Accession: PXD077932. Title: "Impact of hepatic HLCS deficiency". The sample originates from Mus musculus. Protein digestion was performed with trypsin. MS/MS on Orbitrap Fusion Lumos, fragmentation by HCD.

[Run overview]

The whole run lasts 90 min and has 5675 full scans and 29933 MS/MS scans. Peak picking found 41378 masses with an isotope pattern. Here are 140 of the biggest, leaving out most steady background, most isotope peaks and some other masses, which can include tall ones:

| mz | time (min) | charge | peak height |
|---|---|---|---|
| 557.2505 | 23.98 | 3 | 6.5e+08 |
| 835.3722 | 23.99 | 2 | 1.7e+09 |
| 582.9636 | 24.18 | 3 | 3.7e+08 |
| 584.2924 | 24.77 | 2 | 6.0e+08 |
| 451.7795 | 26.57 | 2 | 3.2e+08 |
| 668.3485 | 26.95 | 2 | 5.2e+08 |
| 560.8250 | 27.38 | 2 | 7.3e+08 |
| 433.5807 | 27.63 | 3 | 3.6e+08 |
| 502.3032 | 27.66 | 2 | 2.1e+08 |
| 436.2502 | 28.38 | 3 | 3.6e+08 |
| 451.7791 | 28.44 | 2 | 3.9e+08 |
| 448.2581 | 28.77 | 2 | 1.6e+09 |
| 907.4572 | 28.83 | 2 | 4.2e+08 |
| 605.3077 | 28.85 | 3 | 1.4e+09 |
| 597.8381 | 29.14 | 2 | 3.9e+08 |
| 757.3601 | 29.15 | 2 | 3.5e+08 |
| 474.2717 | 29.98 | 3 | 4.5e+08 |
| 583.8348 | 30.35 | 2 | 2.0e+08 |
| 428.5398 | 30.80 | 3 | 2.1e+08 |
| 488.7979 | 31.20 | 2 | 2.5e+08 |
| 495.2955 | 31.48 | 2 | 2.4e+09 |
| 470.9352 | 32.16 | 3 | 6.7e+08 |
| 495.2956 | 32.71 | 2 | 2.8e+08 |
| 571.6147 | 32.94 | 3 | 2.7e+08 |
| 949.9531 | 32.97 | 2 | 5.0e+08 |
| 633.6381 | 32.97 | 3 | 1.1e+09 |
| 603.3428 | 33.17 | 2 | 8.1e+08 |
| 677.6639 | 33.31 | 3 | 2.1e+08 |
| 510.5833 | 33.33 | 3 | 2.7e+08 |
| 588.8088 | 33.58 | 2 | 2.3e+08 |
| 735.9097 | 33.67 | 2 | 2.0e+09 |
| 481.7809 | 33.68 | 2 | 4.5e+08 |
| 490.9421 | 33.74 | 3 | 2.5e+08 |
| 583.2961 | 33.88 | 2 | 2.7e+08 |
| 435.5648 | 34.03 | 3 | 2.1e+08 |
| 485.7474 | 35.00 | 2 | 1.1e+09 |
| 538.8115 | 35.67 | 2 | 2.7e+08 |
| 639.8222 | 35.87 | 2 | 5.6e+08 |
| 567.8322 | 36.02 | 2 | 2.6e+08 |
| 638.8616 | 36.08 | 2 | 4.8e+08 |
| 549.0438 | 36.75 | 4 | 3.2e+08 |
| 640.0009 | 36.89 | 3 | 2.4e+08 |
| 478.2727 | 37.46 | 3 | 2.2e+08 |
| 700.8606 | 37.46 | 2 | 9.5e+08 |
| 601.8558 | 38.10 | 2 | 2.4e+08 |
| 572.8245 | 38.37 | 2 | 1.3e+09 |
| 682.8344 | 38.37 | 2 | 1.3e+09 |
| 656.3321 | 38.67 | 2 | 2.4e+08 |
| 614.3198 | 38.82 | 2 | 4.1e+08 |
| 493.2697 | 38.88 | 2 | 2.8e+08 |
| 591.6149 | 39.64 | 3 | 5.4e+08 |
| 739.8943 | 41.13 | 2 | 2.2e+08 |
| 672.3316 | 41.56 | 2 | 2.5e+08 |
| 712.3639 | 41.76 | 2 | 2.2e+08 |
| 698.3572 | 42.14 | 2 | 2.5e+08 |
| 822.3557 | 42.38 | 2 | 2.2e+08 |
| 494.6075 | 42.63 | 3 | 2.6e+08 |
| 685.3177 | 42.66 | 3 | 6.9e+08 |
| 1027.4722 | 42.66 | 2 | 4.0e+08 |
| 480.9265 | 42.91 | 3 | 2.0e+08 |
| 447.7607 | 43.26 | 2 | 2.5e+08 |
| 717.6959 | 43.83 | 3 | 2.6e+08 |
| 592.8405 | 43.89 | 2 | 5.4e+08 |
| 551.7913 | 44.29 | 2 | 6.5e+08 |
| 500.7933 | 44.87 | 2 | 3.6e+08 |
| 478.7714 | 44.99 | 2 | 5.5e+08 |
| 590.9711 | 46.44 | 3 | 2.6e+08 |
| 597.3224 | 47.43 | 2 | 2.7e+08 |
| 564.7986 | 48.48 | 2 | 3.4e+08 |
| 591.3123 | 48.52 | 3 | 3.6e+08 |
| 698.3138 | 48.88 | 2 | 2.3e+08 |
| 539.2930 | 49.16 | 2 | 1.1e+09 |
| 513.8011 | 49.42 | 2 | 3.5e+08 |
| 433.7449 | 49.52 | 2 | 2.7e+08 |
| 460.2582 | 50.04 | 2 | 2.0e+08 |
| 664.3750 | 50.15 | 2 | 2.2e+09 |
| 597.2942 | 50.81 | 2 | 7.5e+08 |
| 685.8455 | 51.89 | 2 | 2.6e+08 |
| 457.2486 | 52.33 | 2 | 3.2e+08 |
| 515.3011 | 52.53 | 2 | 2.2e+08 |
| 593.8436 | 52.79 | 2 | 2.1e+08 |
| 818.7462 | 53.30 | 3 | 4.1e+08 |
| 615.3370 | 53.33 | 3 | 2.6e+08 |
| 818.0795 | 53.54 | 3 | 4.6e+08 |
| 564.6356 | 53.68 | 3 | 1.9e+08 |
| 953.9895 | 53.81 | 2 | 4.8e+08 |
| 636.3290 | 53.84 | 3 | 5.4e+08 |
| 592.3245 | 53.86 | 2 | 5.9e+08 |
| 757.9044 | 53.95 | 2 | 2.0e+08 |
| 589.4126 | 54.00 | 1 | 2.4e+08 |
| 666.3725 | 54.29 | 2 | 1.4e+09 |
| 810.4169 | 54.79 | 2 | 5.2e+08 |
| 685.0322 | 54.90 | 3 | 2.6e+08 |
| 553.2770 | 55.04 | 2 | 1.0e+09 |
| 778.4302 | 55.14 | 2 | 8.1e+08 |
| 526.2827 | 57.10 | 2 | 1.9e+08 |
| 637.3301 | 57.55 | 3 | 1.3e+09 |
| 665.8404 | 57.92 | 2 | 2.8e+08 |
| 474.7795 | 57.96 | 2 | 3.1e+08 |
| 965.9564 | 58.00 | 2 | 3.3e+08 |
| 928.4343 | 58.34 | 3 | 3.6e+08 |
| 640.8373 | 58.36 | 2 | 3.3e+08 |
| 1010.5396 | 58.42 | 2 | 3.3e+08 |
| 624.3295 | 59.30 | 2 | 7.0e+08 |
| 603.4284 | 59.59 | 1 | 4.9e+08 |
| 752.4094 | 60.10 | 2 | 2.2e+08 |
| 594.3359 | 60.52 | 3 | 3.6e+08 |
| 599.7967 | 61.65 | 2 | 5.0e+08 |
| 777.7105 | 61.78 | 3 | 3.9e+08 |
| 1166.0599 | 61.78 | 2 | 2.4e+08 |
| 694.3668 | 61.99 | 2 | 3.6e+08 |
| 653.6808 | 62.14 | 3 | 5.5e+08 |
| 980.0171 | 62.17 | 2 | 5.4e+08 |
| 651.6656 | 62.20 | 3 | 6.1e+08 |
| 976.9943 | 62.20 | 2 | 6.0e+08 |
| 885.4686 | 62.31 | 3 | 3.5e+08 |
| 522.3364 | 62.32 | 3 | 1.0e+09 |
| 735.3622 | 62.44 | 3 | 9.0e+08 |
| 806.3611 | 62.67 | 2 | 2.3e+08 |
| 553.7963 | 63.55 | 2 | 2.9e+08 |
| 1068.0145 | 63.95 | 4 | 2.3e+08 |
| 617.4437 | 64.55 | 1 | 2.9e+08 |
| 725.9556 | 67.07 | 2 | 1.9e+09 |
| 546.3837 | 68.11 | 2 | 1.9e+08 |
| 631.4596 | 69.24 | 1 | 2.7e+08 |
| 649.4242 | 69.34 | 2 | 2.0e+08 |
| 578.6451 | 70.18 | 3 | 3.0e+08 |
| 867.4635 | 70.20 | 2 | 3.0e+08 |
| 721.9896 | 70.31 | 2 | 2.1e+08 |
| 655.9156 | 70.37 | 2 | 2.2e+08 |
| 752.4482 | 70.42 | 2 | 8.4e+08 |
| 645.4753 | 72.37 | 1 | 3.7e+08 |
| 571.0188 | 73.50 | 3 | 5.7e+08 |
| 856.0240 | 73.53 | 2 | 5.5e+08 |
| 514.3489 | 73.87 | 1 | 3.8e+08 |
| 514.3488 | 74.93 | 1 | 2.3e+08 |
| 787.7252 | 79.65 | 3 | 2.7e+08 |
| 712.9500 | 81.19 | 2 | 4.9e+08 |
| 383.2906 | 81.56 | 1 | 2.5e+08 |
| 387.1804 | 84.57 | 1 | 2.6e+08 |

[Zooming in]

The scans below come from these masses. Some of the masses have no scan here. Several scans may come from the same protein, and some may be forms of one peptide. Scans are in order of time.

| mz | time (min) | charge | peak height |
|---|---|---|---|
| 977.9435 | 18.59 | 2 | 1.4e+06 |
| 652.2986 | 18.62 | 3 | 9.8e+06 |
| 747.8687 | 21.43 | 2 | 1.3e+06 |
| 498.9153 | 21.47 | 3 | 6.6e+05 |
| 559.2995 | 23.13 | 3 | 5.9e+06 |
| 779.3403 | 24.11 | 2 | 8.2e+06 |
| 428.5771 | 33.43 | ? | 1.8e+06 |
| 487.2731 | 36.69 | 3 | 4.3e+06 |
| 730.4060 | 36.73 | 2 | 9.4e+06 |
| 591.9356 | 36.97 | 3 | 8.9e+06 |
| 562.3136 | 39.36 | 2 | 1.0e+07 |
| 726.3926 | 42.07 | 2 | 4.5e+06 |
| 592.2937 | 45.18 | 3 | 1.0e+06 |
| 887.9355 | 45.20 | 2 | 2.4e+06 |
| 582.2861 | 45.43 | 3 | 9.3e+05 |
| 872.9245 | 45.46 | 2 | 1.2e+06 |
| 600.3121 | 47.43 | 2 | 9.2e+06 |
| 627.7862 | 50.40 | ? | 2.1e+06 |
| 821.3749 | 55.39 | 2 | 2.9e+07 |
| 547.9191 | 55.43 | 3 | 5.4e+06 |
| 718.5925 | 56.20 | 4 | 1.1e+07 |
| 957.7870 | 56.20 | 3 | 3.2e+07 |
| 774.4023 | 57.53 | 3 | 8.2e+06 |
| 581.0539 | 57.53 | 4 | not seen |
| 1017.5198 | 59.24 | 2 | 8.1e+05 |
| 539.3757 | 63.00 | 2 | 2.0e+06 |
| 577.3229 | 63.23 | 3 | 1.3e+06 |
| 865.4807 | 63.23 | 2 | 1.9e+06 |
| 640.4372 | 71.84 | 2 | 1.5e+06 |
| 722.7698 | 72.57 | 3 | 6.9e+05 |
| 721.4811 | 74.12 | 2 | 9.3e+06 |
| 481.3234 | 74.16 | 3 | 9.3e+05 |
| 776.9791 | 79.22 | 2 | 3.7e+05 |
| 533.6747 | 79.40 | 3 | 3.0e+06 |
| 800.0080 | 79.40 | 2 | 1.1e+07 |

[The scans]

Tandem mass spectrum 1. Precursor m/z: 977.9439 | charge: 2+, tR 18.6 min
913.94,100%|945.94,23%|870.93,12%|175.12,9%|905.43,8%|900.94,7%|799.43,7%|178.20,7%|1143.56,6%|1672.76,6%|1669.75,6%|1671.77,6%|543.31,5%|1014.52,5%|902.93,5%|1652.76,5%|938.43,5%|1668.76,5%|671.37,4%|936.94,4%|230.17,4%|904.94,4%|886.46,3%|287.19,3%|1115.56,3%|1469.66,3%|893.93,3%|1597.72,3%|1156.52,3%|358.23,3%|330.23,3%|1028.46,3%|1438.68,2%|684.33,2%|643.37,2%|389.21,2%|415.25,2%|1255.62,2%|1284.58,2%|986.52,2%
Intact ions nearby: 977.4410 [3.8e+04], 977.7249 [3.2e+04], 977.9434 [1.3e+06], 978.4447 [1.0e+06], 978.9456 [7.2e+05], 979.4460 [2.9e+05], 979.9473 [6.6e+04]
Annotated peaks: 175.12 = y1; 230.17 = cleaved tag; 287.19 = b1; 330.23 = a2; 358.23 = b2; 389.21 = y3; 415.25 = b3; 543.31 = b4; 643.37 = a5; 671.37 = b5; 799.43 = b6; 886.46 = b7; 945.94 = p-CH4SO²⁺; 986.52 = a8; 1014.52 = b8; 1115.56 = a9; 1143.56 = b9
Suggested sequence: [+229.1629]-GAGQQQSQEM[+15.9949]M[+15.9949]EVDR
ID confidence: 99%

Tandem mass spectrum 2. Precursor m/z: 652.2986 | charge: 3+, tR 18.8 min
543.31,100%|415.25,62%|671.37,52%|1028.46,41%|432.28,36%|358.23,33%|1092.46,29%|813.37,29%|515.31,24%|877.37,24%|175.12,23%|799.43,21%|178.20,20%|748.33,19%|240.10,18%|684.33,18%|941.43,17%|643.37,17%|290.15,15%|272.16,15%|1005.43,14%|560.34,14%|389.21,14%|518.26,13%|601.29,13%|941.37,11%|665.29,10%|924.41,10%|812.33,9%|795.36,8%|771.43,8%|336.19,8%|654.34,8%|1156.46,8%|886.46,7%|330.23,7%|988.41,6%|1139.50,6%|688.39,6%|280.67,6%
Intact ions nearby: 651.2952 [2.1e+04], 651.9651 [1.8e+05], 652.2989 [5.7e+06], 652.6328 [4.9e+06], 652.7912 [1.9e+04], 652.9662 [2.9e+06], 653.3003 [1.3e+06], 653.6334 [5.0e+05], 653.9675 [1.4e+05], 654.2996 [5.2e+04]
The same neutral mass as scan 1, at another charge and at about the same time. Recurring here: scan 1's b2, b3, b4, b5, b6, b7, y1 and y3.
Annotated peaks: 175.12 = y1; 290.15 = y2; 330.23 = a2; 358.23 = b2; 389.21 = y3; 415.25 = b3; 515.31 = a4; 518.26 = y4; 543.31 = b4; 601.29 = y5-CH4SO; 643.37 = a5; 654.34 = b5-NH3; 665.29 = y5; 671.37 = b5; 748.33 = y6-CH4SO; 771.43 = a6; 799.43 = b6; 812.33 = y6; 877.37 = y7-CH4SO; 886.46 = b7; 941.37 = y7; 1005.43 = y8-CH4SO; 1092.46 = y9-CH4SO; 1156.46 = y9
Suggested sequence: [+229.1629]-GAGQQQSQEM[+15.9949]M[+15.9949]EVDR
ID confidence: 99%

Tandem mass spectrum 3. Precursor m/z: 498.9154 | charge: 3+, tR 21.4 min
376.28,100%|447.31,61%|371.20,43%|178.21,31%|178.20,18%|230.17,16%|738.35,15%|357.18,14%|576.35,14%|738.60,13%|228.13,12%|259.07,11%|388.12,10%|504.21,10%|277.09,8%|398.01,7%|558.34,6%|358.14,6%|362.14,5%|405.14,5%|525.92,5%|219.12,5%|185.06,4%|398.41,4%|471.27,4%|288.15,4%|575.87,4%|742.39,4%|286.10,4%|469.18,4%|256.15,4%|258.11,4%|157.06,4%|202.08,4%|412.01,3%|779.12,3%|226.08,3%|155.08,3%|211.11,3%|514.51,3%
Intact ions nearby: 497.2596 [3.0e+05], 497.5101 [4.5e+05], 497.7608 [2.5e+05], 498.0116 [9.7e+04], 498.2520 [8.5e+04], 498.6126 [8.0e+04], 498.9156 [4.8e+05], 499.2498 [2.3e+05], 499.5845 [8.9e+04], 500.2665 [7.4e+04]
Annotated peaks: 202.08 = internal SN; 211.11 = b2-NH3; 228.13 = b2; 230.17 = cleaved tag; 258.11 = internal QE; 259.07 = internal EM[+15.9949]-H2O; 277.09 = internal EM[+15.9949]; 357.18 = b3; 362.14 = internal M[+15.9949]VD; 376.28 = y1; 405.14 = internal QEM[+15.9949]; 447.31 = y2; 504.21 = b4; 558.34 = y3-H2O; 576.35 = y3
Suggested sequence: VQEM[+15.9949]VDSNEAK[+229.1629]
ID confidence: 99%

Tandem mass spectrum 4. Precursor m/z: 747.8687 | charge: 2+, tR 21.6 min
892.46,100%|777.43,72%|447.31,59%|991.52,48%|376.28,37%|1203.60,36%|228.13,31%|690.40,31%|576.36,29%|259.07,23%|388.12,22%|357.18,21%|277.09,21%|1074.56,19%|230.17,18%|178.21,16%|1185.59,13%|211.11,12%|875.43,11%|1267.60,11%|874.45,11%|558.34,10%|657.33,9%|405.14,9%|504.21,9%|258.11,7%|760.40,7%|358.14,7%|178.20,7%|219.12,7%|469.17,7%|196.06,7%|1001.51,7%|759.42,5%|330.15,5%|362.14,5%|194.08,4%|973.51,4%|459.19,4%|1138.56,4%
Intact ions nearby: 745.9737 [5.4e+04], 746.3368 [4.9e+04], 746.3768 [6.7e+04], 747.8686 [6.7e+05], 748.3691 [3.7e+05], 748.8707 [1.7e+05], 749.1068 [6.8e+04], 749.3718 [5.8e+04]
Same neutral mass as scan 3, at another charge and at about the same time. Recurring here: that scan's b2, b3, b4, y1, y2 and y3.
Annotated peaks: 211.11 = b2-NH3; 228.13 = b2; 230.17 = cleaved tag; 258.11 = internal QE; 259.07 = internal EM[+15.9949]-H2O; 277.09 = internal EM[+15.9949]; 357.18 = b3; 362.14 = internal M[+15.9949]VD; 376.28 = y1; 405.14 = internal QEM[+15.9949]; 447.31 = y2; 504.21 = b4; 558.34 = y3-H2O; 576.36 = y3; 690.40 = y4; 759.42 = y5-H2O; 760.40 = y5-NH3; 777.43 = y5; 874.45 = y6-H2O; 875.43 = y6-NH3; 892.46 = y6; 973.51 = y7-H2O; 991.52 = y7; 1074.56 = y8-CH4SO; 1138.56 = y8; 1203.60 = y9-CH4SO; 1267.60 = y9
Suggested sequence: VQEM[+15.9949]VDSNEAK[+229.1629]
ID confidence: 99%

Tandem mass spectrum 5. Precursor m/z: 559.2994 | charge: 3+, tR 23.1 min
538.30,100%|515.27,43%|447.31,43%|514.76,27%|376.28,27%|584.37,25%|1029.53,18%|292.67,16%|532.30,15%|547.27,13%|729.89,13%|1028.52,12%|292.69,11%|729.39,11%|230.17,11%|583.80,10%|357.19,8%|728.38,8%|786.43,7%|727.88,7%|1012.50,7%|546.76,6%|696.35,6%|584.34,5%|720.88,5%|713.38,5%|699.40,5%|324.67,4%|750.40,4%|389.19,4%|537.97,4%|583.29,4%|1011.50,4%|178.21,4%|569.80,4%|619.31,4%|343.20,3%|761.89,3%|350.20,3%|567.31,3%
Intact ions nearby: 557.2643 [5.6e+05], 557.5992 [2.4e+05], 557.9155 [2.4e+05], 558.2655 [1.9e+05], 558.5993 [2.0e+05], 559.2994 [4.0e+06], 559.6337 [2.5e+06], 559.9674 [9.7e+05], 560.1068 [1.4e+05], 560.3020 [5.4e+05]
Annotated peaks: 230.17 = cleaved tag; 292.69 = y3²⁺; 324.67 = b3²⁺; 350.20 = y4²⁺; 376.28 = y1; 389.19 = b4²⁺; 447.31 = y2; 537.97 = p-CH4SO³⁺; 546.76 = b7²⁺; 584.34 = b3-CH4SO; 584.37 = y3; 699.40 = y4; 713.38 = b4-CH4SO; 786.43 = y5; 1028.52 = b7-CH4SO
Suggested sequence: [+229.1629]-RM[+15.9949]DEISDHAK[+229.1629]
ID confidence: 99%

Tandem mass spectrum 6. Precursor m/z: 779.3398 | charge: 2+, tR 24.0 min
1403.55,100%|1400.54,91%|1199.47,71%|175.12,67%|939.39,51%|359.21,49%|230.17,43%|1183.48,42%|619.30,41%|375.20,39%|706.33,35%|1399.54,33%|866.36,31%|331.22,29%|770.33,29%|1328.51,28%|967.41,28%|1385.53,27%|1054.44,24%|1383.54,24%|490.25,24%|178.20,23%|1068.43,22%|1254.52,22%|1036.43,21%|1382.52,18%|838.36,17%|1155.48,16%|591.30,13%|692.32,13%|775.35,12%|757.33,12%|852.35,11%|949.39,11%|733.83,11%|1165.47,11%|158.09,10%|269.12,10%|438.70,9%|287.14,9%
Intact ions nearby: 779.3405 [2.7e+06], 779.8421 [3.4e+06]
Annotated peaks: 158.09 = y1-NH3; 175.12 = y1; 230.17 = cleaved tag; 287.14 = y2-NH3; 331.22 = a1; 359.21 = b1; 375.20 = y3; 490.25 = b2; 591.30 = a3; 619.30 = b3; 692.32 = y6; 706.33 = b4; 770.33 = p-H2O²⁺; 838.36 = a5; 852.35 = y7; 866.36 = b5; 939.39 = y8; 949.39 = b6-H2O; 967.41 = b6; 1036.43 = b7-H2O; 1054.44 = b7; 1068.43 = y9; 1155.48 = a8; 1165.47 = b8-H2O; 1183.48 = b8; 1199.47 = y10; 1254.52 = b9
Suggested sequence: [+229.1629]-EMESC[+57.0215]TSEAER
ID confidence: 99%

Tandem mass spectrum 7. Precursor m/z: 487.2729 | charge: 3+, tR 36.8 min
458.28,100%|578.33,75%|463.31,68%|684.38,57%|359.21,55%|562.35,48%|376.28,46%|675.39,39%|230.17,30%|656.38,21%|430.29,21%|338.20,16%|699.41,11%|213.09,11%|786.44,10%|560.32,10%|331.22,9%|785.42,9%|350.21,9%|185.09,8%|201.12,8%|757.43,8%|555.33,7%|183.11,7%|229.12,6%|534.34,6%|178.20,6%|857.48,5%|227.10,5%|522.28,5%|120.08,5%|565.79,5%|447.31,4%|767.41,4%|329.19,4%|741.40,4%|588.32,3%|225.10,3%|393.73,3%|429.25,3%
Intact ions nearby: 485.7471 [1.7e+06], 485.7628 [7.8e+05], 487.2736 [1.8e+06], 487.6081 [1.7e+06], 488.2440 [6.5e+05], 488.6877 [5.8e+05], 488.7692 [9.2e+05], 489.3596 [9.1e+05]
Annotated peaks: 185.09 = internal PD-CO; 213.09 = internal PD; 227.10 = internal PE; 230.17 = cleaved tag; 329.19 = y4-H2O²⁺; 331.22 = a1; 338.20 = y4²⁺; 359.21 = b1; 376.28 = y1; 430.29 = a2; 458.28 = b2; 463.31 = y2; 555.33 = b3; 560.32 = y3-H2O; 578.33 = y3; 656.38 = a4; 675.39 = y4; 684.38 = b4; 757.43 = a5; 767.41 = b5-H2O; 785.42 = b5
Suggested sequence: [+229.1629]-EVPETPDSK[+229.1629]
ID confidence: 99%

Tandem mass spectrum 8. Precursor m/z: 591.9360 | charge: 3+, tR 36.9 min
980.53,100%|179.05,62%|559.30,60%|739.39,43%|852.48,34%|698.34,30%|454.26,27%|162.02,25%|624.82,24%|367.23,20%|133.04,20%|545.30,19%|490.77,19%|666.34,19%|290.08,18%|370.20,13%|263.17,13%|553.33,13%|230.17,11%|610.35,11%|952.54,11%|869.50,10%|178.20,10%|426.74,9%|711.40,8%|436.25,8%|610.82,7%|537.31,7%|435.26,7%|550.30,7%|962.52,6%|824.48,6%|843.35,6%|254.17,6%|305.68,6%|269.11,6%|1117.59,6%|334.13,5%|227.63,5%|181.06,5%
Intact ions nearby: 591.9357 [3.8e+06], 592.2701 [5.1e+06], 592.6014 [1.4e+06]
Annotated peaks: 133.04 = Imm-C(cam); 179.05 = y1; 227.63 = b2²⁺; 230.17 = cleaved tag; 269.11 = internal HM; 290.08 = y2-H2O; 305.68 = b4²⁺; 367.23 = b1; 370.20 = b5²⁺; 426.74 = b6²⁺; 436.25 = b2-H2O; 454.26 = b2; 490.77 = b7²⁺; 550.30 = b8-H2O²⁺; 553.33 = b3; 559.30 = b8²⁺; 610.35 = b4; 624.82 = b9²⁺; 698.34 = b10²⁺; 711.40 = a5; 739.39 = b5; 824.48 = a6; 852.48 = b6; 952.54 = a7; 962.52 = b7-H2O; 980.53 = b7; 1117.59 = b8
Suggested sequence: [+229.1629]-HSVGELQHMM[+15.9949]AEC[+57.0215]
ID confidence: 95%
Next best: [+229.1629]-HSVGELQHM[+15.9949]MAEC[+57.0215] 5%
Positional isomers that this scan does not fully resolve.

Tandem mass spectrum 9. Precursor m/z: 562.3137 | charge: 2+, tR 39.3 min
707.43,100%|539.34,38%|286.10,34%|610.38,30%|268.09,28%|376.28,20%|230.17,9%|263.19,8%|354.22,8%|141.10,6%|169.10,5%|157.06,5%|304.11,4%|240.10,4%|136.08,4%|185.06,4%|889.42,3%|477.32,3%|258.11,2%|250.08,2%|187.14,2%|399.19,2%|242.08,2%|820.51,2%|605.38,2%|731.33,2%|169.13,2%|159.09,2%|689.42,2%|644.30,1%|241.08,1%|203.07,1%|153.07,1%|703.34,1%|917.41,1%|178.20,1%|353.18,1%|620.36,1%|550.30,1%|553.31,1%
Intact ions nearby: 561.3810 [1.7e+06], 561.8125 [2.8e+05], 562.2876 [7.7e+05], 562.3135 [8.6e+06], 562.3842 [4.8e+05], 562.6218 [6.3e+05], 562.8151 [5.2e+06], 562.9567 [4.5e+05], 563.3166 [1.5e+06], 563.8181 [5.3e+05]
Annotated peaks: 136.08 = Imm-Y; 141.10 = internal PA-CO; 169.10 = internal PA; 185.06 = b2-H2O; 203.07 = b2; 230.17 = cleaved tag; 286.10 = b3-H2O; 304.11 = b3; 354.22 = y4²⁺; 376.28 = y1; 399.19 = b4-H2O; 539.34 = y2; 553.31 = p-H2O²⁺; 610.38 = y3; 689.42 = y4-H2O; 707.43 = y4; 820.51 = y5
Suggested sequence: DSTLPAYK[+229.1629]
ID confidence: 99%

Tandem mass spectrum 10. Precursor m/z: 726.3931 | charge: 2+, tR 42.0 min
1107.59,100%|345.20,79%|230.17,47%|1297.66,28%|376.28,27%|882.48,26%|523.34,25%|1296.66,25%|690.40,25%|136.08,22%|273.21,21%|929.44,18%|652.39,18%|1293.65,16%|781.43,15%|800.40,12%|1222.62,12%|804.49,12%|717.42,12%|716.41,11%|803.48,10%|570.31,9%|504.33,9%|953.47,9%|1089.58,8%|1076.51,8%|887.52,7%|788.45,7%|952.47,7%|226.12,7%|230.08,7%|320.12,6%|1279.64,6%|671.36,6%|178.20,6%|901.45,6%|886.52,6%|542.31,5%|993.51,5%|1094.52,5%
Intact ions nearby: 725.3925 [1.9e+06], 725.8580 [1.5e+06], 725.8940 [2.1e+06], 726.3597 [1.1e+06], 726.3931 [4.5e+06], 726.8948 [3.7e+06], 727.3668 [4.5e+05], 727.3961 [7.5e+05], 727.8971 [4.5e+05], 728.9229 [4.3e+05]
Annotated peaks: 226.12 = internal PQ; 230.17 = cleaved tag; 345.20 = b1; 376.28 = y1; 523.34 = y2; 542.31 = a3; 570.31 = b3; 652.39 = y3; 671.36 = b4; 781.43 = y4; 800.40 = b5; 882.48 = y5; 901.45 = a6; 929.44 = b6; 993.51 = y6-NH3; 1076.51 = b7; 1089.58 = y7-H2O; 1107.59 = y7
Suggested sequence: [+229.1629]-DPQTEEFK[+229.1629]
ID confidence: 99%

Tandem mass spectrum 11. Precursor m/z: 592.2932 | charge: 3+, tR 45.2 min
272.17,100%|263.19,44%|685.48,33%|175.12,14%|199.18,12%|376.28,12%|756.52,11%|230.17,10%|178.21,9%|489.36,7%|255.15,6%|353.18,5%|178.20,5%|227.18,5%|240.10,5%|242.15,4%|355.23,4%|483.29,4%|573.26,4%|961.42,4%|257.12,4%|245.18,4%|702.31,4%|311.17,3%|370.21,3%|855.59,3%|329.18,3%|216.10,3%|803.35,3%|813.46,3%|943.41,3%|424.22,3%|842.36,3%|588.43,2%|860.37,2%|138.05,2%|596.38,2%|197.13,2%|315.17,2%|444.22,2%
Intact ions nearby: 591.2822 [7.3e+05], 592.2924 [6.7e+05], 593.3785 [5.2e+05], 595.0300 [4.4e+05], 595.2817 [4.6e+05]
Annotated peaks: 175.12 = y1; 199.18 = a2; 227.18 = b2; 242.15 = internal LQ; 255.15 = y2-NH3; 257.12 = internal QQ; 272.17 = y2; 355.23 = b3; 370.21 = internal LQQ; 444.22 = y4; 483.29 = b4; 573.26 = y5; 596.38 = b5; 702.31 = y6; 803.35 = y7; 842.36 = y8-H2O; 860.37 = y8; 943.41 = y9-H2O; 961.42 = y9
Suggested sequence: LLQQLAM[+15.9949]TGTEEGDPR
ID confidence: 99%

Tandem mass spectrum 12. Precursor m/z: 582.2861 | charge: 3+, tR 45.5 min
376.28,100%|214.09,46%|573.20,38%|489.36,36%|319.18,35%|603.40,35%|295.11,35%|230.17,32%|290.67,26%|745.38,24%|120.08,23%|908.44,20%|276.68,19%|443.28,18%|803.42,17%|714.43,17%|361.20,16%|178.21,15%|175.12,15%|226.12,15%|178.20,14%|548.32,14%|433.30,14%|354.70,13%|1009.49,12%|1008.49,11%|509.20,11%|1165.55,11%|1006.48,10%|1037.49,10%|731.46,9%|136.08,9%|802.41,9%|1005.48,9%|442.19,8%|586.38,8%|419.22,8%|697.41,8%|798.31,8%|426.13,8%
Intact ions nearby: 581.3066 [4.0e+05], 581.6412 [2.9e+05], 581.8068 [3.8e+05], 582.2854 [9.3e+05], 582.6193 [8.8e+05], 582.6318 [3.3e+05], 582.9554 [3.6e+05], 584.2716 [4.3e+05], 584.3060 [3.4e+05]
Annotated peaks: 120.08 = Imm-F; 136.08 = Imm-Y; 226.12 = internal PQ; 230.17 = cleaved tag; 295.11 = b2; 376.28 = y1; 426.13 = internal M[+15.9949]YD; 442.19 = internal DPQT; 489.36 = y2; 509.20 = b4-CH4SO; 573.20 = b4; 586.38 = y3-NH3; 603.40 = y3; 714.43 = y4-NH3; 731.46 = y4; 798.31 = b6
Suggested sequence: FM[+15.9949]YDPQTDQNIK[+229.1629]
ID confidence: 99%

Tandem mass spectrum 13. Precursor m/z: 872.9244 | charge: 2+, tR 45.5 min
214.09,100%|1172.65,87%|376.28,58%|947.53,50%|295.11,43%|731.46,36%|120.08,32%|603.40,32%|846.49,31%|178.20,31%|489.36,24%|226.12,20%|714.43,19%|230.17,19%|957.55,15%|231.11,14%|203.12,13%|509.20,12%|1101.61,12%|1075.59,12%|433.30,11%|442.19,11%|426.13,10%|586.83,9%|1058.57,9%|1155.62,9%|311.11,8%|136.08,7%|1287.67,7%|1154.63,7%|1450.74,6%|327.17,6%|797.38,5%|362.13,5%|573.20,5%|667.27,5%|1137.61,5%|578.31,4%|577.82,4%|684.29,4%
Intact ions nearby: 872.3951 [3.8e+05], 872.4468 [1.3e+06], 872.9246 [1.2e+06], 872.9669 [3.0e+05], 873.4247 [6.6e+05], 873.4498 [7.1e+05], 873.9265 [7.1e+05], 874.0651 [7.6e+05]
The same neutral mass as scan 12, at another charge and at about the same time. Recurring here: scan 12's b2, b4, y1, y2, y3 and y4.
Annotated peaks: 120.08 = Imm-F; 136.08 = Imm-Y; 226.12 = internal PQ; 230.17 = cleaved tag; 231.11 = b2-CH4SO; 295.11 = b2; 311.11 = internal M[+15.9949]Y; 327.17 = internal PQT; 376.28 = y1; 426.13 = internal M[+15.9949]YD; 442.19 = internal DPQT; 489.36 = y2; 509.20 = b4-CH4SO; 573.20 = b4; 577.82 = y8-H2O²⁺; 578.31 = y8-NH3²⁺; 586.83 = y8²⁺; 603.40 = y3; 684.29 = internal PQTDQN; 714.43 = y4-NH3; 731.46 = y4; 846.49 = y5; 947.53 = y6; 1058.57 = y7-NH3; 1075.59 = y7; 1154.63 = y8-H2O; 1155.62 = y8-NH3; 1172.65 = y8; 1287.67 = y9; 1450.74 = y10
Suggested sequence: FM[+15.9949]YDPQTDQNIK[+229.1629]
ID confidence: 99%

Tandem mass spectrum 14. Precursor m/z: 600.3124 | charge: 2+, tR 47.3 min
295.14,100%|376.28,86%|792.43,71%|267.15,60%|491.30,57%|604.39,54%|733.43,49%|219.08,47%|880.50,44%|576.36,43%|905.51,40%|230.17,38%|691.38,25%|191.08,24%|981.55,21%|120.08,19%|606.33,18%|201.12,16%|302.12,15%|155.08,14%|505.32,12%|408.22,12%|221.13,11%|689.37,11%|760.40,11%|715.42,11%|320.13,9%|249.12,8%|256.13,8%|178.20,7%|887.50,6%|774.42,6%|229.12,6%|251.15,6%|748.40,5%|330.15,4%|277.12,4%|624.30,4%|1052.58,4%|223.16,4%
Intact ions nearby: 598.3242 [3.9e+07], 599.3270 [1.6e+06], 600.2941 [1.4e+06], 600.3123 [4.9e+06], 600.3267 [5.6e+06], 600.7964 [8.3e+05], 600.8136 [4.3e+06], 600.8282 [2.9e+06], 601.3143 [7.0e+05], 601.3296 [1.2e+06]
Annotated peaks: 120.08 = Imm-F; 155.08 = b2-CH4SO; 191.08 = a2; 201.12 = internal ID-CO; 219.08 = b2; 221.13 = internal TF-CO; 229.12 = internal ID; 230.17 = cleaved tag; 249.12 = internal TF; 256.13 = b3-CH4SO; 277.12 = internal FE; 302.12 = b3-H2O; 320.13 = b3; 376.28 = y1; 491.30 = y2; 604.39 = y3; 715.42 = y4-H2O; 733.43 = y4; 880.50 = y5; 981.55 = y6; 1052.58 = y7
Suggested sequence: M[+15.9949]ATFEIDK[+229.1629]
ID confidence: 99%

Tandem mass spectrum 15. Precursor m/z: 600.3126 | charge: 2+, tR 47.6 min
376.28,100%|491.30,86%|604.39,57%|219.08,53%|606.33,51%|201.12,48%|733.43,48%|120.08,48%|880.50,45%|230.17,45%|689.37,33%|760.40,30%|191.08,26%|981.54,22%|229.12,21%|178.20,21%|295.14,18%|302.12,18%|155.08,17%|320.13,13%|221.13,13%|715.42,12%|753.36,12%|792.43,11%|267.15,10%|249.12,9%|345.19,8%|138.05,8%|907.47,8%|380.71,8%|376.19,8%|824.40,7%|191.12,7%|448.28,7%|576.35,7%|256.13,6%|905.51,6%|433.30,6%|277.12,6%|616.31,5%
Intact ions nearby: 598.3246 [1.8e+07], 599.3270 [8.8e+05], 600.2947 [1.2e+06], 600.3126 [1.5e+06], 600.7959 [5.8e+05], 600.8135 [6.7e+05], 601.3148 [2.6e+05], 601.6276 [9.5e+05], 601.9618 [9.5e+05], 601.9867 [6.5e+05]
The same precursor as scan 14 and at about the same time. Shared peaks include that scan's b2, b3, y1, y2, y3, y4, y5 and y6.
Annotated peaks: 120.08 = Imm-F; 155.08 = b2-CH4SO; 191.08 = a2; 201.12 = internal ID-CO; 219.08 = b2; 221.13 = internal TF-CO; 229.12 = internal ID; 230.17 = cleaved tag; 249.12 = internal TF; 256.13 = b3-CH4SO; 277.12 = internal FE; 302.12 = b3-H2O; 320.13 = b3; 376.28 = y1; 491.30 = y2; 604.39 = y3; 715.42 = y4-H2O; 733.43 = y4; 880.50 = y5; 981.54 = y6
Suggested sequence: M[+15.9949]ATFEIDK[+229.1629]
ID confidence: 99%

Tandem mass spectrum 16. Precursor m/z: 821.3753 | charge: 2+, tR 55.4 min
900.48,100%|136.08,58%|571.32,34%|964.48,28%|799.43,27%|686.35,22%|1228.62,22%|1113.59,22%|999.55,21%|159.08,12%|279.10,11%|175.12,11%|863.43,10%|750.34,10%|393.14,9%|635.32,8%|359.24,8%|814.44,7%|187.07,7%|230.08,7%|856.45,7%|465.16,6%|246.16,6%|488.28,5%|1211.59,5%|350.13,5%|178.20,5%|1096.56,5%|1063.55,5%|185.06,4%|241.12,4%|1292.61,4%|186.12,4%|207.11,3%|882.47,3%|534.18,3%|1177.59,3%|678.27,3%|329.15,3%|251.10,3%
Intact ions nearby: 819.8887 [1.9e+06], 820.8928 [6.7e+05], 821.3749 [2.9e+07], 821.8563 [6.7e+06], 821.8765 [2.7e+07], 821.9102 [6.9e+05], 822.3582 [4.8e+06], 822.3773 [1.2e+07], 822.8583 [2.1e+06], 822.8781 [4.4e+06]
Annotated peaks: 136.08 = Imm-Y; 159.08 = a2; 175.12 = y1; 187.07 = b2; 246.16 = y2; 329.15 = internal DNV; 350.13 = b3; 359.24 = y3; 393.14 = internal YDN; 465.16 = b4; 488.28 = y4; 571.32 = y5-CH4SO; 635.32 = y5; 678.27 = b6; 686.35 = y6-CH4SO; 750.34 = y6; 799.43 = y7-CH4SO; 863.43 = y7; 900.48 = y8-CH4SO; 964.48 = y8; 999.55 = y9-CH4SO; 1063.55 = y9; 1113.59 = y10-CH4SO; 1177.59 = y10; 1228.62 = y11-CH4SO; 1292.61 = y11
Suggested sequence: DAYDNVTLDM[+15.9949]ELAR
ID confidence: 99%

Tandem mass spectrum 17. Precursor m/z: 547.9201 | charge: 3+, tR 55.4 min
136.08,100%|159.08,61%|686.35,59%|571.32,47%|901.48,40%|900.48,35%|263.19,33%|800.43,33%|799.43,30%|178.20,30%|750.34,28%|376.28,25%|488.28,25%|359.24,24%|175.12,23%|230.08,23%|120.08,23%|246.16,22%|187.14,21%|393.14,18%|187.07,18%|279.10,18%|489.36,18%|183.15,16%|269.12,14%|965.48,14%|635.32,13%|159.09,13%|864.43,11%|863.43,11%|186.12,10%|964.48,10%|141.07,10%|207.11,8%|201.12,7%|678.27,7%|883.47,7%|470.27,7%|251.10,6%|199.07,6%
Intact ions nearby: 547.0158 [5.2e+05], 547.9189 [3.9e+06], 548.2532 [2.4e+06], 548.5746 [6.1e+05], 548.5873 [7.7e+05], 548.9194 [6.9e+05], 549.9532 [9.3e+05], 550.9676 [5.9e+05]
The same neutral mass as scan 16, in a different charge state and at about the same time. The peaks in common include scan 16's y1, y2, y3, y4, y5, y6, y7 and y8.
Annotated peaks: 136.08 = Imm-Y; 159.08 = a2; 175.12 = y1; 187.07 = b2; 246.16 = y2; 359.24 = y3; 393.14 = internal YDN; 470.27 = y4-H2O; 488.28 = y4; 571.32 = y5-CH4SO; 635.32 = y5; 678.27 = b6; 686.35 = y6-CH4SO; 750.34 = y6; 799.43 = y7-CH4SO; 863.43 = y7; 864.43 = y7 M+1; 900.48 = y8-CH4SO; 964.48 = y8
Suggested sequence: DAYDNVTLDM[+15.9949]ELAR
ID confidence: 99%

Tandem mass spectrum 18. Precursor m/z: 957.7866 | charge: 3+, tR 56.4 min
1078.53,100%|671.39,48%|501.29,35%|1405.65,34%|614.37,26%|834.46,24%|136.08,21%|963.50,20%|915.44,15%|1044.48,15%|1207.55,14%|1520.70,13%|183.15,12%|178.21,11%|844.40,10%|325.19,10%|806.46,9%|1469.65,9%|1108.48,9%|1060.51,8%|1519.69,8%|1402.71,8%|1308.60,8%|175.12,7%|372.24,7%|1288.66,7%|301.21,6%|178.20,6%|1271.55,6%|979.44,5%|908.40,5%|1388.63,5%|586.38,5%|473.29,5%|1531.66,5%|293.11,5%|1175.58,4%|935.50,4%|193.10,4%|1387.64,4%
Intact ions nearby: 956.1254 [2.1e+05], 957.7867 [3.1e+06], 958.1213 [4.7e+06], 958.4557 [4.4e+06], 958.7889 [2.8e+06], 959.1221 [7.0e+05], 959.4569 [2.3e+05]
Annotated peaks: 136.08 = Imm-Y; 175.12 = y1; 293.11 = internal YE; 301.21 = b1; 325.19 = internal PIN; 372.24 = b2; 473.29 = a3; 501.29 = b3; 586.38 = a4; 614.37 = b4; 671.39 = b5; 806.46 = a6; 834.46 = b6; 844.40 = y7-CH4SO; 908.40 = y7; 915.44 = y8-CH4SO; 935.50 = a7; 963.50 = b7; 979.44 = y8; 1044.48 = y9-CH4SO; 1060.51 = b8-H2O; 1078.53 = b8; 1108.48 = y9; 1175.58 = b9; 1207.55 = y10-CH4SO; 1271.55 = y10; 1288.66 = b10; 1308.60 = y11-CH4SO; 1402.71 = b11; 1405.65 = y12-CH4SO; 1469.65 = y12; 1519.69 = y13-CH4SO; 1520.70 = y13-CH4SO M+1
Suggested sequence: [+229.1629]-AAEIGYEDPINPTYEATNAM[+15.9949]YHR
ID confidence: 99%

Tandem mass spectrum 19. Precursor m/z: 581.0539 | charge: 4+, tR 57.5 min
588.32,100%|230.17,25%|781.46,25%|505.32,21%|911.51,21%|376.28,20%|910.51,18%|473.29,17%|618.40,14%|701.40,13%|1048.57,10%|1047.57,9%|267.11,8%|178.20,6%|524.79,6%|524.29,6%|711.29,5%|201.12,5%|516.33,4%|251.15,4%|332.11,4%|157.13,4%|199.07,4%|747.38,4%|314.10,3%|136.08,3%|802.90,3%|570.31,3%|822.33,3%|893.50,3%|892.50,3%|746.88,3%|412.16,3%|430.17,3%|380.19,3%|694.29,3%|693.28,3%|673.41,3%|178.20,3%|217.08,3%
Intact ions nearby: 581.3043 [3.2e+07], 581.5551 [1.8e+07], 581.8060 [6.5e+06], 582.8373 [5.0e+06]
Annotated peaks: 136.08 = Imm-Y; 199.07 = internal DT-H2O; 217.08 = internal DT; 230.17 = cleaved tag; 251.15 = internal IH; 267.11 = internal HE; 314.10 = internal DTD-H2O; 332.11 = internal DTD; 376.28 = y1; 380.19 = internal IHE; 412.16 = internal HEY-H2O; 430.17 = internal HEY; 473.29 = b2; 505.32 = y2; 524.29 = y6²⁺; 524.79 = y6²⁺ M+1; 570.31 = b3-H2O; 588.32 = b3; 618.40 = y3; 673.41 = a4; 701.40 = b4; 781.46 = y4; 892.50 = y5-H2O; 893.50 = y5-H2O M+1; 910.51 = y5; 911.51 = y5 M+1; 1047.57 = y6; 1048.57 = y6 M+1
Suggested sequence: K[+229.1629]DDLEDTDIHEYLEK[+229.1629]
ID confidence: 95%

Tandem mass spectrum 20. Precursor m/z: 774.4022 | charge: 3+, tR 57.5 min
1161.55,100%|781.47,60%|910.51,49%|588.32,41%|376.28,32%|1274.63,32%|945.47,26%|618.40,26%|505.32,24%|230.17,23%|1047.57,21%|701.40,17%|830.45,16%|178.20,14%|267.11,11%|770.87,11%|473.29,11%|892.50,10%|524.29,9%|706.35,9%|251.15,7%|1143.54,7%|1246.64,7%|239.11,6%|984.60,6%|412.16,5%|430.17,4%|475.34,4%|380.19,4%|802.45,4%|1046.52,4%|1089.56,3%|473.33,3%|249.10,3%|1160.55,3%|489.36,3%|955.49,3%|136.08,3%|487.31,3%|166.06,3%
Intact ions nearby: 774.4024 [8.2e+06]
Same neutral mass as scan 19, in a different charge state and at about the same time. Recurring here: that scan's b4, y1, y2, y3, y4, y5, y6 and y6²⁺.
Annotated peaks: 136.08 = Imm-Y; 230.17 = cleaved tag; 239.11 = internal HE-CO; 249.10 = internal HE-H2O; 251.15 = internal IH; 267.11 = internal HE; 376.28 = y1; 380.19 = internal IHE; 412.16 = internal HEY-H2O; 430.17 = internal HEY; 473.29 = b2; 487.31 = y2-H2O; 505.32 = y2; 524.29 = y6²⁺; 588.32 = b3; 618.40 = y3; 701.40 = b4; 706.35 = b10²⁺; 770.87 = b11²⁺; 781.47 = y4; 802.45 = a5; 830.45 = b5; 892.50 = y5-H2O; 910.51 = y5; 945.47 = b6; 1046.52 = b7; 1047.57 = y6; 1143.54 = b8-H2O; 1161.55 = b8; 1246.64 = a9; 1274.63 = b9
Suggested sequence: K[+229.1629]DDLEDTDIHEYLEK[+229.1629]
ID confidence: 85%
Next best: [+229.1629]-KDDLEDTDIHEYLEK[+229.1629] 10%
Positional isomers that this scan does not fully resolve.

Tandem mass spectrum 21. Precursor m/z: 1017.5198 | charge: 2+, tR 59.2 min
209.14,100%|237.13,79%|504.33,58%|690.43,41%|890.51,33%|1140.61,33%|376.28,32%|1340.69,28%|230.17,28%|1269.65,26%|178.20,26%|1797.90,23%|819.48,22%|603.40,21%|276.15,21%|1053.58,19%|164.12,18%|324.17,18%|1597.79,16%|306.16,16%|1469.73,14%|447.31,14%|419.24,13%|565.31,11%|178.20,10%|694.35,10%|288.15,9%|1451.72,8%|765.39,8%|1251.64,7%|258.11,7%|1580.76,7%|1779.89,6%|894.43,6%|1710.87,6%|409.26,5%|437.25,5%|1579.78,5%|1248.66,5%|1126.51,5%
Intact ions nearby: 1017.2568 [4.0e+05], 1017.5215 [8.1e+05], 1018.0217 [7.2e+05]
Annotated peaks: 209.14 = a2; 230.17 = cleaved tag; 237.13 = b2; 258.11 = internal QE; 306.16 = b3-H2O; 324.17 = b3; 376.28 = y1; 409.26 = a4; 419.24 = b4-H2O; 437.25 = b4; 447.31 = y2; 504.33 = y3; 565.31 = b5; 603.40 = y4; 690.43 = y5; 694.35 = b6; 765.39 = b7; 819.48 = y6; 890.51 = y7; 894.43 = b8; 1053.58 = y8; 1126.51 = b10-H2O; 1140.61 = y9; 1251.64 = y10-H2O; 1269.65 = y10; 1340.69 = y11; 1451.72 = y12-H2O; 1469.73 = y12; 1579.78 = y13-H2O; 1580.76 = y13-NH3; 1597.79 = y13; 1710.87 = y14; 1779.89 = y15-H2O; 1797.90 = y15
Suggested sequence: HVSIQEAESYAESVGAK[+229.1629]
ID confidence: 98%

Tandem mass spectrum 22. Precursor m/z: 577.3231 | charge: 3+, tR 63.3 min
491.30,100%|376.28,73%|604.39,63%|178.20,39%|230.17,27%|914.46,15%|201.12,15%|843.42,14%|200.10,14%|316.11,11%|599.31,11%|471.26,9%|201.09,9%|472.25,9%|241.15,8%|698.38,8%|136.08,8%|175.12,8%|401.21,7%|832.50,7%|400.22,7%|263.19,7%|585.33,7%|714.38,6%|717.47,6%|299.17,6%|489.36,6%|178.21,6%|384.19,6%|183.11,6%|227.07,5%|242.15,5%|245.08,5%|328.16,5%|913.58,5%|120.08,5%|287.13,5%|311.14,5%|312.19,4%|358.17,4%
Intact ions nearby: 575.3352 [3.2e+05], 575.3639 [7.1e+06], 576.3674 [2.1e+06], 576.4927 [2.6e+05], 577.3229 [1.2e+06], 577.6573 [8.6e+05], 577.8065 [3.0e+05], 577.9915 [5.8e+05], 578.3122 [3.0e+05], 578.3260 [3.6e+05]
Annotated peaks: 183.11 = b2-H2O; 200.10 = internal AQ; 201.09 = internal AE; 201.12 = b2; 227.07 = internal ED-H2O; 230.17 = cleaved tag; 245.08 = internal ED; 287.13 = internal SAQ; 299.17 = internal AQV; 316.11 = internal AED; 328.16 = internal QAQ; 358.17 = internal SAQA; 376.28 = y1; 400.22 = b4; 471.26 = b5; 491.30 = y2; 599.31 = b6; 604.39 = y3; 698.38 = b7; 717.47 = y4; 832.50 = y5
Suggested sequence: LSAQAQVAEDILDK[+229.1629]
ID confidence: 99%

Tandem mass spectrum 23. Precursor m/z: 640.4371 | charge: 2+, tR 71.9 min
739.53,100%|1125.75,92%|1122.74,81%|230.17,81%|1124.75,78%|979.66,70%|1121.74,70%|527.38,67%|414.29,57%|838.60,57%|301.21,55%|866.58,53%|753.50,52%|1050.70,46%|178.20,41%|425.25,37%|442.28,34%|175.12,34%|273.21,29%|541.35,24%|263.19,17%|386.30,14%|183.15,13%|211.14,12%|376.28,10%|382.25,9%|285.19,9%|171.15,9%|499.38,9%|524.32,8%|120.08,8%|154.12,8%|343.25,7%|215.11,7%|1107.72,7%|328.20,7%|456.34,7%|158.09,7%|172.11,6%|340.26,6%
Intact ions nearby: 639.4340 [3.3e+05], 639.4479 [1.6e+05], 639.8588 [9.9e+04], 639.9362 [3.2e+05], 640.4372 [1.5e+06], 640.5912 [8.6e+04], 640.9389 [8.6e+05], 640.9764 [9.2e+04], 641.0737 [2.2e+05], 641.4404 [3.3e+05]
Annotated peaks: 158.09 = y1-NH3; 175.12 = y1; 183.15 = internal PL-CO; 211.14 = internal PL; 215.11 = y2-NH3; 230.17 = cleaved tag; 273.21 = a1; 301.21 = b1; 328.20 = y3-NH3; 340.26 = internal LLL; 386.30 = a2; 414.29 = b2; 425.25 = y4-NH3; 442.28 = y4; 499.38 = a3; 524.32 = y5-NH3; 527.38 = b3; 541.35 = y5; 739.53 = b5; 753.50 = y7; 838.60 = b6; 866.58 = y8; 979.66 = y9
Suggested sequence: [+229.1629]-ALLLVVPLGR
ID confidence: 99%

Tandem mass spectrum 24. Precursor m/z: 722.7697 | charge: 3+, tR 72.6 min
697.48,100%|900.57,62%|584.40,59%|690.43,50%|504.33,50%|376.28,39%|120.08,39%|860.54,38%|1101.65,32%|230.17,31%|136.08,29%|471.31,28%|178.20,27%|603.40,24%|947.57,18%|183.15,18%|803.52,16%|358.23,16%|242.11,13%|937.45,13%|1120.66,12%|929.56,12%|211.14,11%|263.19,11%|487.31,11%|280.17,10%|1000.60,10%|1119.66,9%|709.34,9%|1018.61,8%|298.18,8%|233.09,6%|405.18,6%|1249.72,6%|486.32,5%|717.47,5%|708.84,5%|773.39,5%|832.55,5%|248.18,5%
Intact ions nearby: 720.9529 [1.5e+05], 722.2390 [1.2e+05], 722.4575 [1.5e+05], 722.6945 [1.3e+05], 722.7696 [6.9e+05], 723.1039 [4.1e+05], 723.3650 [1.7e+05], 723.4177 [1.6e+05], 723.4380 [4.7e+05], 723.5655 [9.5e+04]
Annotated peaks: 120.08 = Imm-F; 136.08 = Imm-Y; 183.15 = internal PL-CO; 211.14 = internal PL; 230.17 = cleaved tag; 280.17 = internal PLS-H2O; 298.18 = internal PLS; 358.23 = b1; 376.28 = y1; 471.31 = b2; 486.32 = y2-H2O; 487.31 = y2-NH3; 504.33 = y2; 584.40 = b3; 603.40 = y3; 690.43 = y4; 697.48 = b4; 803.52 = y5; 832.55 = a5; 860.54 = b5; 900.57 = y6; 929.56 = b6-H2O; 947.57 = b6; 1000.60 = b7-H2O; 1018.61 = b7; 1101.65 = b8-H2O; 1119.66 = b8; 1120.66 = b8 M+1
Suggested sequence: [+229.1629]-QILLYSATFPLSVQK[+229.1629]
ID confidence: 99%

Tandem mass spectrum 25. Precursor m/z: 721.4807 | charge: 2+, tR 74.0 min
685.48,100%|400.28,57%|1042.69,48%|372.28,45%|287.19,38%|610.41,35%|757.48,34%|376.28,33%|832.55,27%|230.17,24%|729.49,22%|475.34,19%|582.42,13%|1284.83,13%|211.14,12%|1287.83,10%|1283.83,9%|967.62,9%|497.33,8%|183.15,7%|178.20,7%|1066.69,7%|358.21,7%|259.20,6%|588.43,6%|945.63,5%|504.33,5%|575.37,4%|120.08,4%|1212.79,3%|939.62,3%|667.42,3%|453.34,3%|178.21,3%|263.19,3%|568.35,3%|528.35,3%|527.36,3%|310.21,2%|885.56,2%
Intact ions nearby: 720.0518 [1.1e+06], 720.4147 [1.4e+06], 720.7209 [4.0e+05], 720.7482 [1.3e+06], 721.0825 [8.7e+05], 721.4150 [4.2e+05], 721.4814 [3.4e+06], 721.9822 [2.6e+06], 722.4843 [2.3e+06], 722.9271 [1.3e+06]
Annotated peaks: 120.08 = Imm-F; 183.15 = internal LP-CO; 211.14 = internal LP; 230.17 = cleaved tag; 259.20 = a1; 287.19 = b1; 310.21 = internal PLV; 358.21 = internal PLF; 372.28 = a2; 376.28 = y1; 400.28 = b2; 475.34 = y2; 497.33 = b3; 568.35 = internal PLFPL; 582.42 = a4; 588.43 = y3; 610.41 = b4; 667.42 = internal PLFPLV; 685.48 = y4; 729.49 = a5; 757.48 = b5; 832.55 = y5; 939.62 = a7; 945.63 = y6; 967.62 = b7; 1042.69 = y7; 1066.69 = b8
Suggested sequence: [+229.1629]-GLPLFPLVK[+229.1629]
ID confidence: 99%

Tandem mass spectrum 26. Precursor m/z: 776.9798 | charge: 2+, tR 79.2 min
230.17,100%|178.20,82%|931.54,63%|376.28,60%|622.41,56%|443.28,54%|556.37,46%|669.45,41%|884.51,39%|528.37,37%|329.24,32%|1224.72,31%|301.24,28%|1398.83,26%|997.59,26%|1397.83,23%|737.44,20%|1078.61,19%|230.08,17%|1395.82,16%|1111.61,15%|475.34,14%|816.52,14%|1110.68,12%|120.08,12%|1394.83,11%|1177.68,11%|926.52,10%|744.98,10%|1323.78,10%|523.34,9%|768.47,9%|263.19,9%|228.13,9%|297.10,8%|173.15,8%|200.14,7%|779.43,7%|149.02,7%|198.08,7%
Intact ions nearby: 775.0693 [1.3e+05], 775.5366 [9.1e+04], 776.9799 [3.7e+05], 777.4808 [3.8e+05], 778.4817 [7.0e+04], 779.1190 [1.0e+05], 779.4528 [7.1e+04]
Annotated peaks: 120.08 = Imm-F; 200.14 = internal NI-CO; 228.13 = internal NI; 230.17 = cleaved tag; 301.24 = a1; 329.24 = b1; 376.28 = y1; 443.28 = b2; 475.34 = y2; 528.37 = a3; 556.37 = b3; 622.41 = y3; 669.45 = b4; 737.44 = y4; 768.47 = p-NH3²⁺; 816.52 = b5; 884.51 = y5; 931.54 = b6; 997.59 = y6; 1078.61 = b7; 1110.68 = y7; 1177.68 = b8; 1224.72 = y8
Suggested sequence: [+229.1629]-VNILFDFVK[+229.1629]
ID confidence: 99%

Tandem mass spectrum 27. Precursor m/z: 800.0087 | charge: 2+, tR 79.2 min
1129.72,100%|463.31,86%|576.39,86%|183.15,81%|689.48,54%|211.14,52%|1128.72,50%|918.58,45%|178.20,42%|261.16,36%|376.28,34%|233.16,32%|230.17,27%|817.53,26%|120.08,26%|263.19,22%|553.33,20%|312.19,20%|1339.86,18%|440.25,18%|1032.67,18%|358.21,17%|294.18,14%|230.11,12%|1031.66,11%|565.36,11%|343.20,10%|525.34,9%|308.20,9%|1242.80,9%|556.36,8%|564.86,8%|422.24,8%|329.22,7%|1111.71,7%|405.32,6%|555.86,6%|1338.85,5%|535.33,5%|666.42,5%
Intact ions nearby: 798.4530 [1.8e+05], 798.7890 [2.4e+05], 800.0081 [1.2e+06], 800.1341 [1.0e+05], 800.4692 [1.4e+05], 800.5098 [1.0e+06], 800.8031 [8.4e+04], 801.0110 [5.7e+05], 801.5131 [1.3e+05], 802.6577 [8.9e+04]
Annotated peaks: 120.08 = Imm-F; 183.15 = internal LP-CO; 211.14 = internal LP; 230.11 = internal TQ; 230.17 = cleaved tag; 233.16 = a2; 261.16 = b2; 294.18 = internal PLT-H2O; 308.20 = internal PLP; 312.19 = internal PLT; 343.20 = internal LTQ; 358.21 = b3; 376.28 = y1; 440.25 = internal PLTQ; 463.31 = y2; 553.33 = internal PLTQL; 555.86 = y8-H2O²⁺; 564.86 = y8²⁺; 576.39 = y3; 666.42 = internal PLTQLL; 689.48 = y4; 817.53 = y5; 918.58 = y6; 1031.66 = y7; 1128.72 = y8; 1338.85 = y10
Suggested sequence: FLPLPLTQLLSK[+229.1629]
ID confidence: 99%

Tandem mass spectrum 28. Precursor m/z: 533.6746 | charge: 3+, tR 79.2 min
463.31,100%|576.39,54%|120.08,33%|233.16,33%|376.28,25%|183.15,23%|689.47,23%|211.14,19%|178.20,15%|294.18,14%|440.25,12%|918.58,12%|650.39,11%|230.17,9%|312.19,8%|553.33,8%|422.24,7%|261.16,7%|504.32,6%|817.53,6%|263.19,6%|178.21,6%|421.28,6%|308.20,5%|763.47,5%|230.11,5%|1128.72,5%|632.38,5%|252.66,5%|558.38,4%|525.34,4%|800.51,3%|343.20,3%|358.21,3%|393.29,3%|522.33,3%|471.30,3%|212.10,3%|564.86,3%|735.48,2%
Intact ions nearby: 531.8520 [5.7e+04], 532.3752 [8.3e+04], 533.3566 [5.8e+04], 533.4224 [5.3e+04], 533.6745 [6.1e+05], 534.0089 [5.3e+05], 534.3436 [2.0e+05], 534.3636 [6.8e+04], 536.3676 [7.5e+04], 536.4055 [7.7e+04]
Same neutral mass as scan 27, at another charge and at about the same time. Recurring here: scan 27's y1, y2, y3, y4, y5, y6, y8 and y8²⁺.
Annotated peaks: 120.08 = Imm-F; 183.15 = internal LP-CO; 211.14 = internal LP; 212.10 = internal TQ-H2O; 230.11 = internal TQ; 230.17 = cleaved tag; 233.16 = a2; 261.16 = b2; 294.18 = internal PLT-H2O; 308.20 = internal PLP; 312.19 = internal PLT; 343.20 = internal LTQ; 358.21 = b3; 376.28 = y1; 421.28 = internal LPLP; 440.25 = internal PLTQ; 463.31 = y2; 471.30 = b4; 522.33 = internal PLPLT; 553.33 = internal PLTQL; 558.38 = y3-H2O; 564.86 = y8²⁺; 576.39 = y3; 650.39 = internal PLPLTQ; 689.47 = y4; 800.51 = y5-NH3; 817.53 = y5; 918.58 = y6; 1128.72 = y8
Suggested sequence: FLPLPLTQLLSK[+229.1629]
ID confidence: 99%

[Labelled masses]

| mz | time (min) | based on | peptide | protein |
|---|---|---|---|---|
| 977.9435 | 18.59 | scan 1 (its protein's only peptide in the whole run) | [+229.1629]-GAGQQQSQEM[+15.9949]M[+15.9949]EVDR | Ppp1r7 (rests on one peptide) |
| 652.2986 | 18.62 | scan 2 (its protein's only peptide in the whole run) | [+229.1629]-GAGQQQSQEM[+15.9949]M[+15.9949]EVDR | Ppp1r7 (rests on one peptide) |
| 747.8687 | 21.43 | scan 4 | VQEM[+15.9949]VDSNEAK[+229.1629] | Gapvd1 |
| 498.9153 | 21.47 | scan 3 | VQEM[+15.9949]VDSNEAK[+229.1629] | Gapvd1 |
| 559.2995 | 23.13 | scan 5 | [+229.1629]-RM[+15.9949]DEISDHAK[+229.1629] | Eif5 |
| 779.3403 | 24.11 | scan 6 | [+229.1629]-EMESC[+57.0215]TSEAER | Prodh |
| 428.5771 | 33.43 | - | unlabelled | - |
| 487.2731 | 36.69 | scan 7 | [+229.1629]-EVPETPDSK[+229.1629] | Htatsf1 |
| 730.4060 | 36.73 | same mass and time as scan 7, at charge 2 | [+229.1629]-EVPETPDSK[+229.1629] | Htatsf1 |
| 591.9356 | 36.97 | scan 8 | [+229.1629]-HSVGELQHMM[+15.9949]AEC[+57.0215] (site uncertain) | Cpt2 |
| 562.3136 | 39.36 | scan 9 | DSTLPAYK[+229.1629] | Mrpl3 |
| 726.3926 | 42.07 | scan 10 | [+229.1629]-DPQTEEFK[+229.1629] | Htatsf1 |
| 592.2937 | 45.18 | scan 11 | LLQQLAM[+15.9949]TGTEEGDPR | Gapvd1 |
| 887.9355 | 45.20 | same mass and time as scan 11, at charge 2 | LLQQLAM[+15.9949]TGTEEGDPR | Gapvd1 |
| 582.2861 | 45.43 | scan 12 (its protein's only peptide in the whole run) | FM[+15.9949]YDPQTDQNIK[+229.1629] | Usp7 (rests on one peptide) |
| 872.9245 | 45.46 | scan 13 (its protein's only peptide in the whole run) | FM[+15.9949]YDPQTDQNIK[+229.1629] | Usp7 (rests on one peptide) |
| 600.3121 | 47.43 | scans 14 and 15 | M[+15.9949]ATFEIDK[+229.1629] | Ide |
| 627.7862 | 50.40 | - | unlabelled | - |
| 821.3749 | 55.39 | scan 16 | DAYDNVTLDM[+15.9949]ELAR | Prodh |
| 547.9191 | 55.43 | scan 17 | DAYDNVTLDM[+15.9949]ELAR | Prodh |
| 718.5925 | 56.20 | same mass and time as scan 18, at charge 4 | [+229.1629]-AAEIGYEDPINPTYEATNAM[+15.9949]YHR | Prodh |
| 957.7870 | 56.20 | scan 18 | [+229.1629]-AAEIGYEDPINPTYEATNAM[+15.9949]YHR | Prodh |
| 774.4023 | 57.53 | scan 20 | K[+229.1629]DDLEDTDIHEYLEK[+229.1629] (site uncertain) | Gimap4 |
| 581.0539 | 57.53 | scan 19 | K[+229.1629]DDLEDTDIHEYLEK[+229.1629] | Gimap4 |
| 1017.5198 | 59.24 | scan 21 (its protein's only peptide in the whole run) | HVSIQEAESYAESVGAK[+229.1629] | Rab21 (rests on one peptide) |
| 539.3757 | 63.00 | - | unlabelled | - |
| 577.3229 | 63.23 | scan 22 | LSAQAQVAEDILDK[+229.1629] | Gapvd1 |
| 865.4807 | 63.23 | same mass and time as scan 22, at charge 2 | LSAQAQVAEDILDK[+229.1629] | Gapvd1 |
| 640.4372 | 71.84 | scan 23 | [+229.1629]-ALLLVVPLGR | Gimap4 |
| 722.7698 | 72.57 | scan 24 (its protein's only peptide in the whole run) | [+229.1629]-QILLYSATFPLSVQK[+229.1629] | Ddx6 (rests on one peptide) |
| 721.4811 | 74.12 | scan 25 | [+229.1629]-GLPLFPLVK[+229.1629] | Ide |
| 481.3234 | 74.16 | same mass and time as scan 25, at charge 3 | [+229.1629]-GLPLFPLVK[+229.1629] | Ide |
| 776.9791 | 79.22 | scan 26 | [+229.1629]-VNILFDFVK[+229.1629] | Eif5 |
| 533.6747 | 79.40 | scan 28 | FLPLPLTQLLSK[+229.1629] | Retsat |
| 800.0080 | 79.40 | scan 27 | FLPLPLTQLLSK[+229.1629] | Retsat |

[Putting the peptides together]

- Scans 3, 4, 11 and 22: 3 peptides of GTPase-activating protein and VPS9 domain-containing protein 1 (Gapvd1, Q6PAR5). These scans cover residues 247-257, 347-362 and 1020-1033 of its 1458 residues.
- Scans 5 and 26: 2 peptides of Eukaryotic translation initiation factor 5 (Eif5, P59325). These scans cover residues 213-222 and 238-246 of its 429 residues.
- Scans 6, 16, 17 and 18: 3 peptides of Proline dehydrogenase 1, mitochondrial (Prodh, Q9WU79). These scans cover residues 158-168, 417-430 and 453-475 of its 599 residues.
- Scans 7 and 10: 2 peptides of 17S U2 SnRNP complex component HTATSF1 (Htatsf1, Q8BGC0). These scans cover residues 105-113 and 163-170 of its 757 residues.
- Scans 14, 15 and 25: 2 peptides of Insulin-degrading enzyme (Ide, Q9JHR7). These scans cover residues 649-656 and 1001-1009 of its 1019 residues.
- Scans 19, 20 and 23: 2 peptides of GTPase IMAP family member 4 (Gimap4, Q99JY3). These scans cover residues 116-125 and 156-170 of its 328 residues.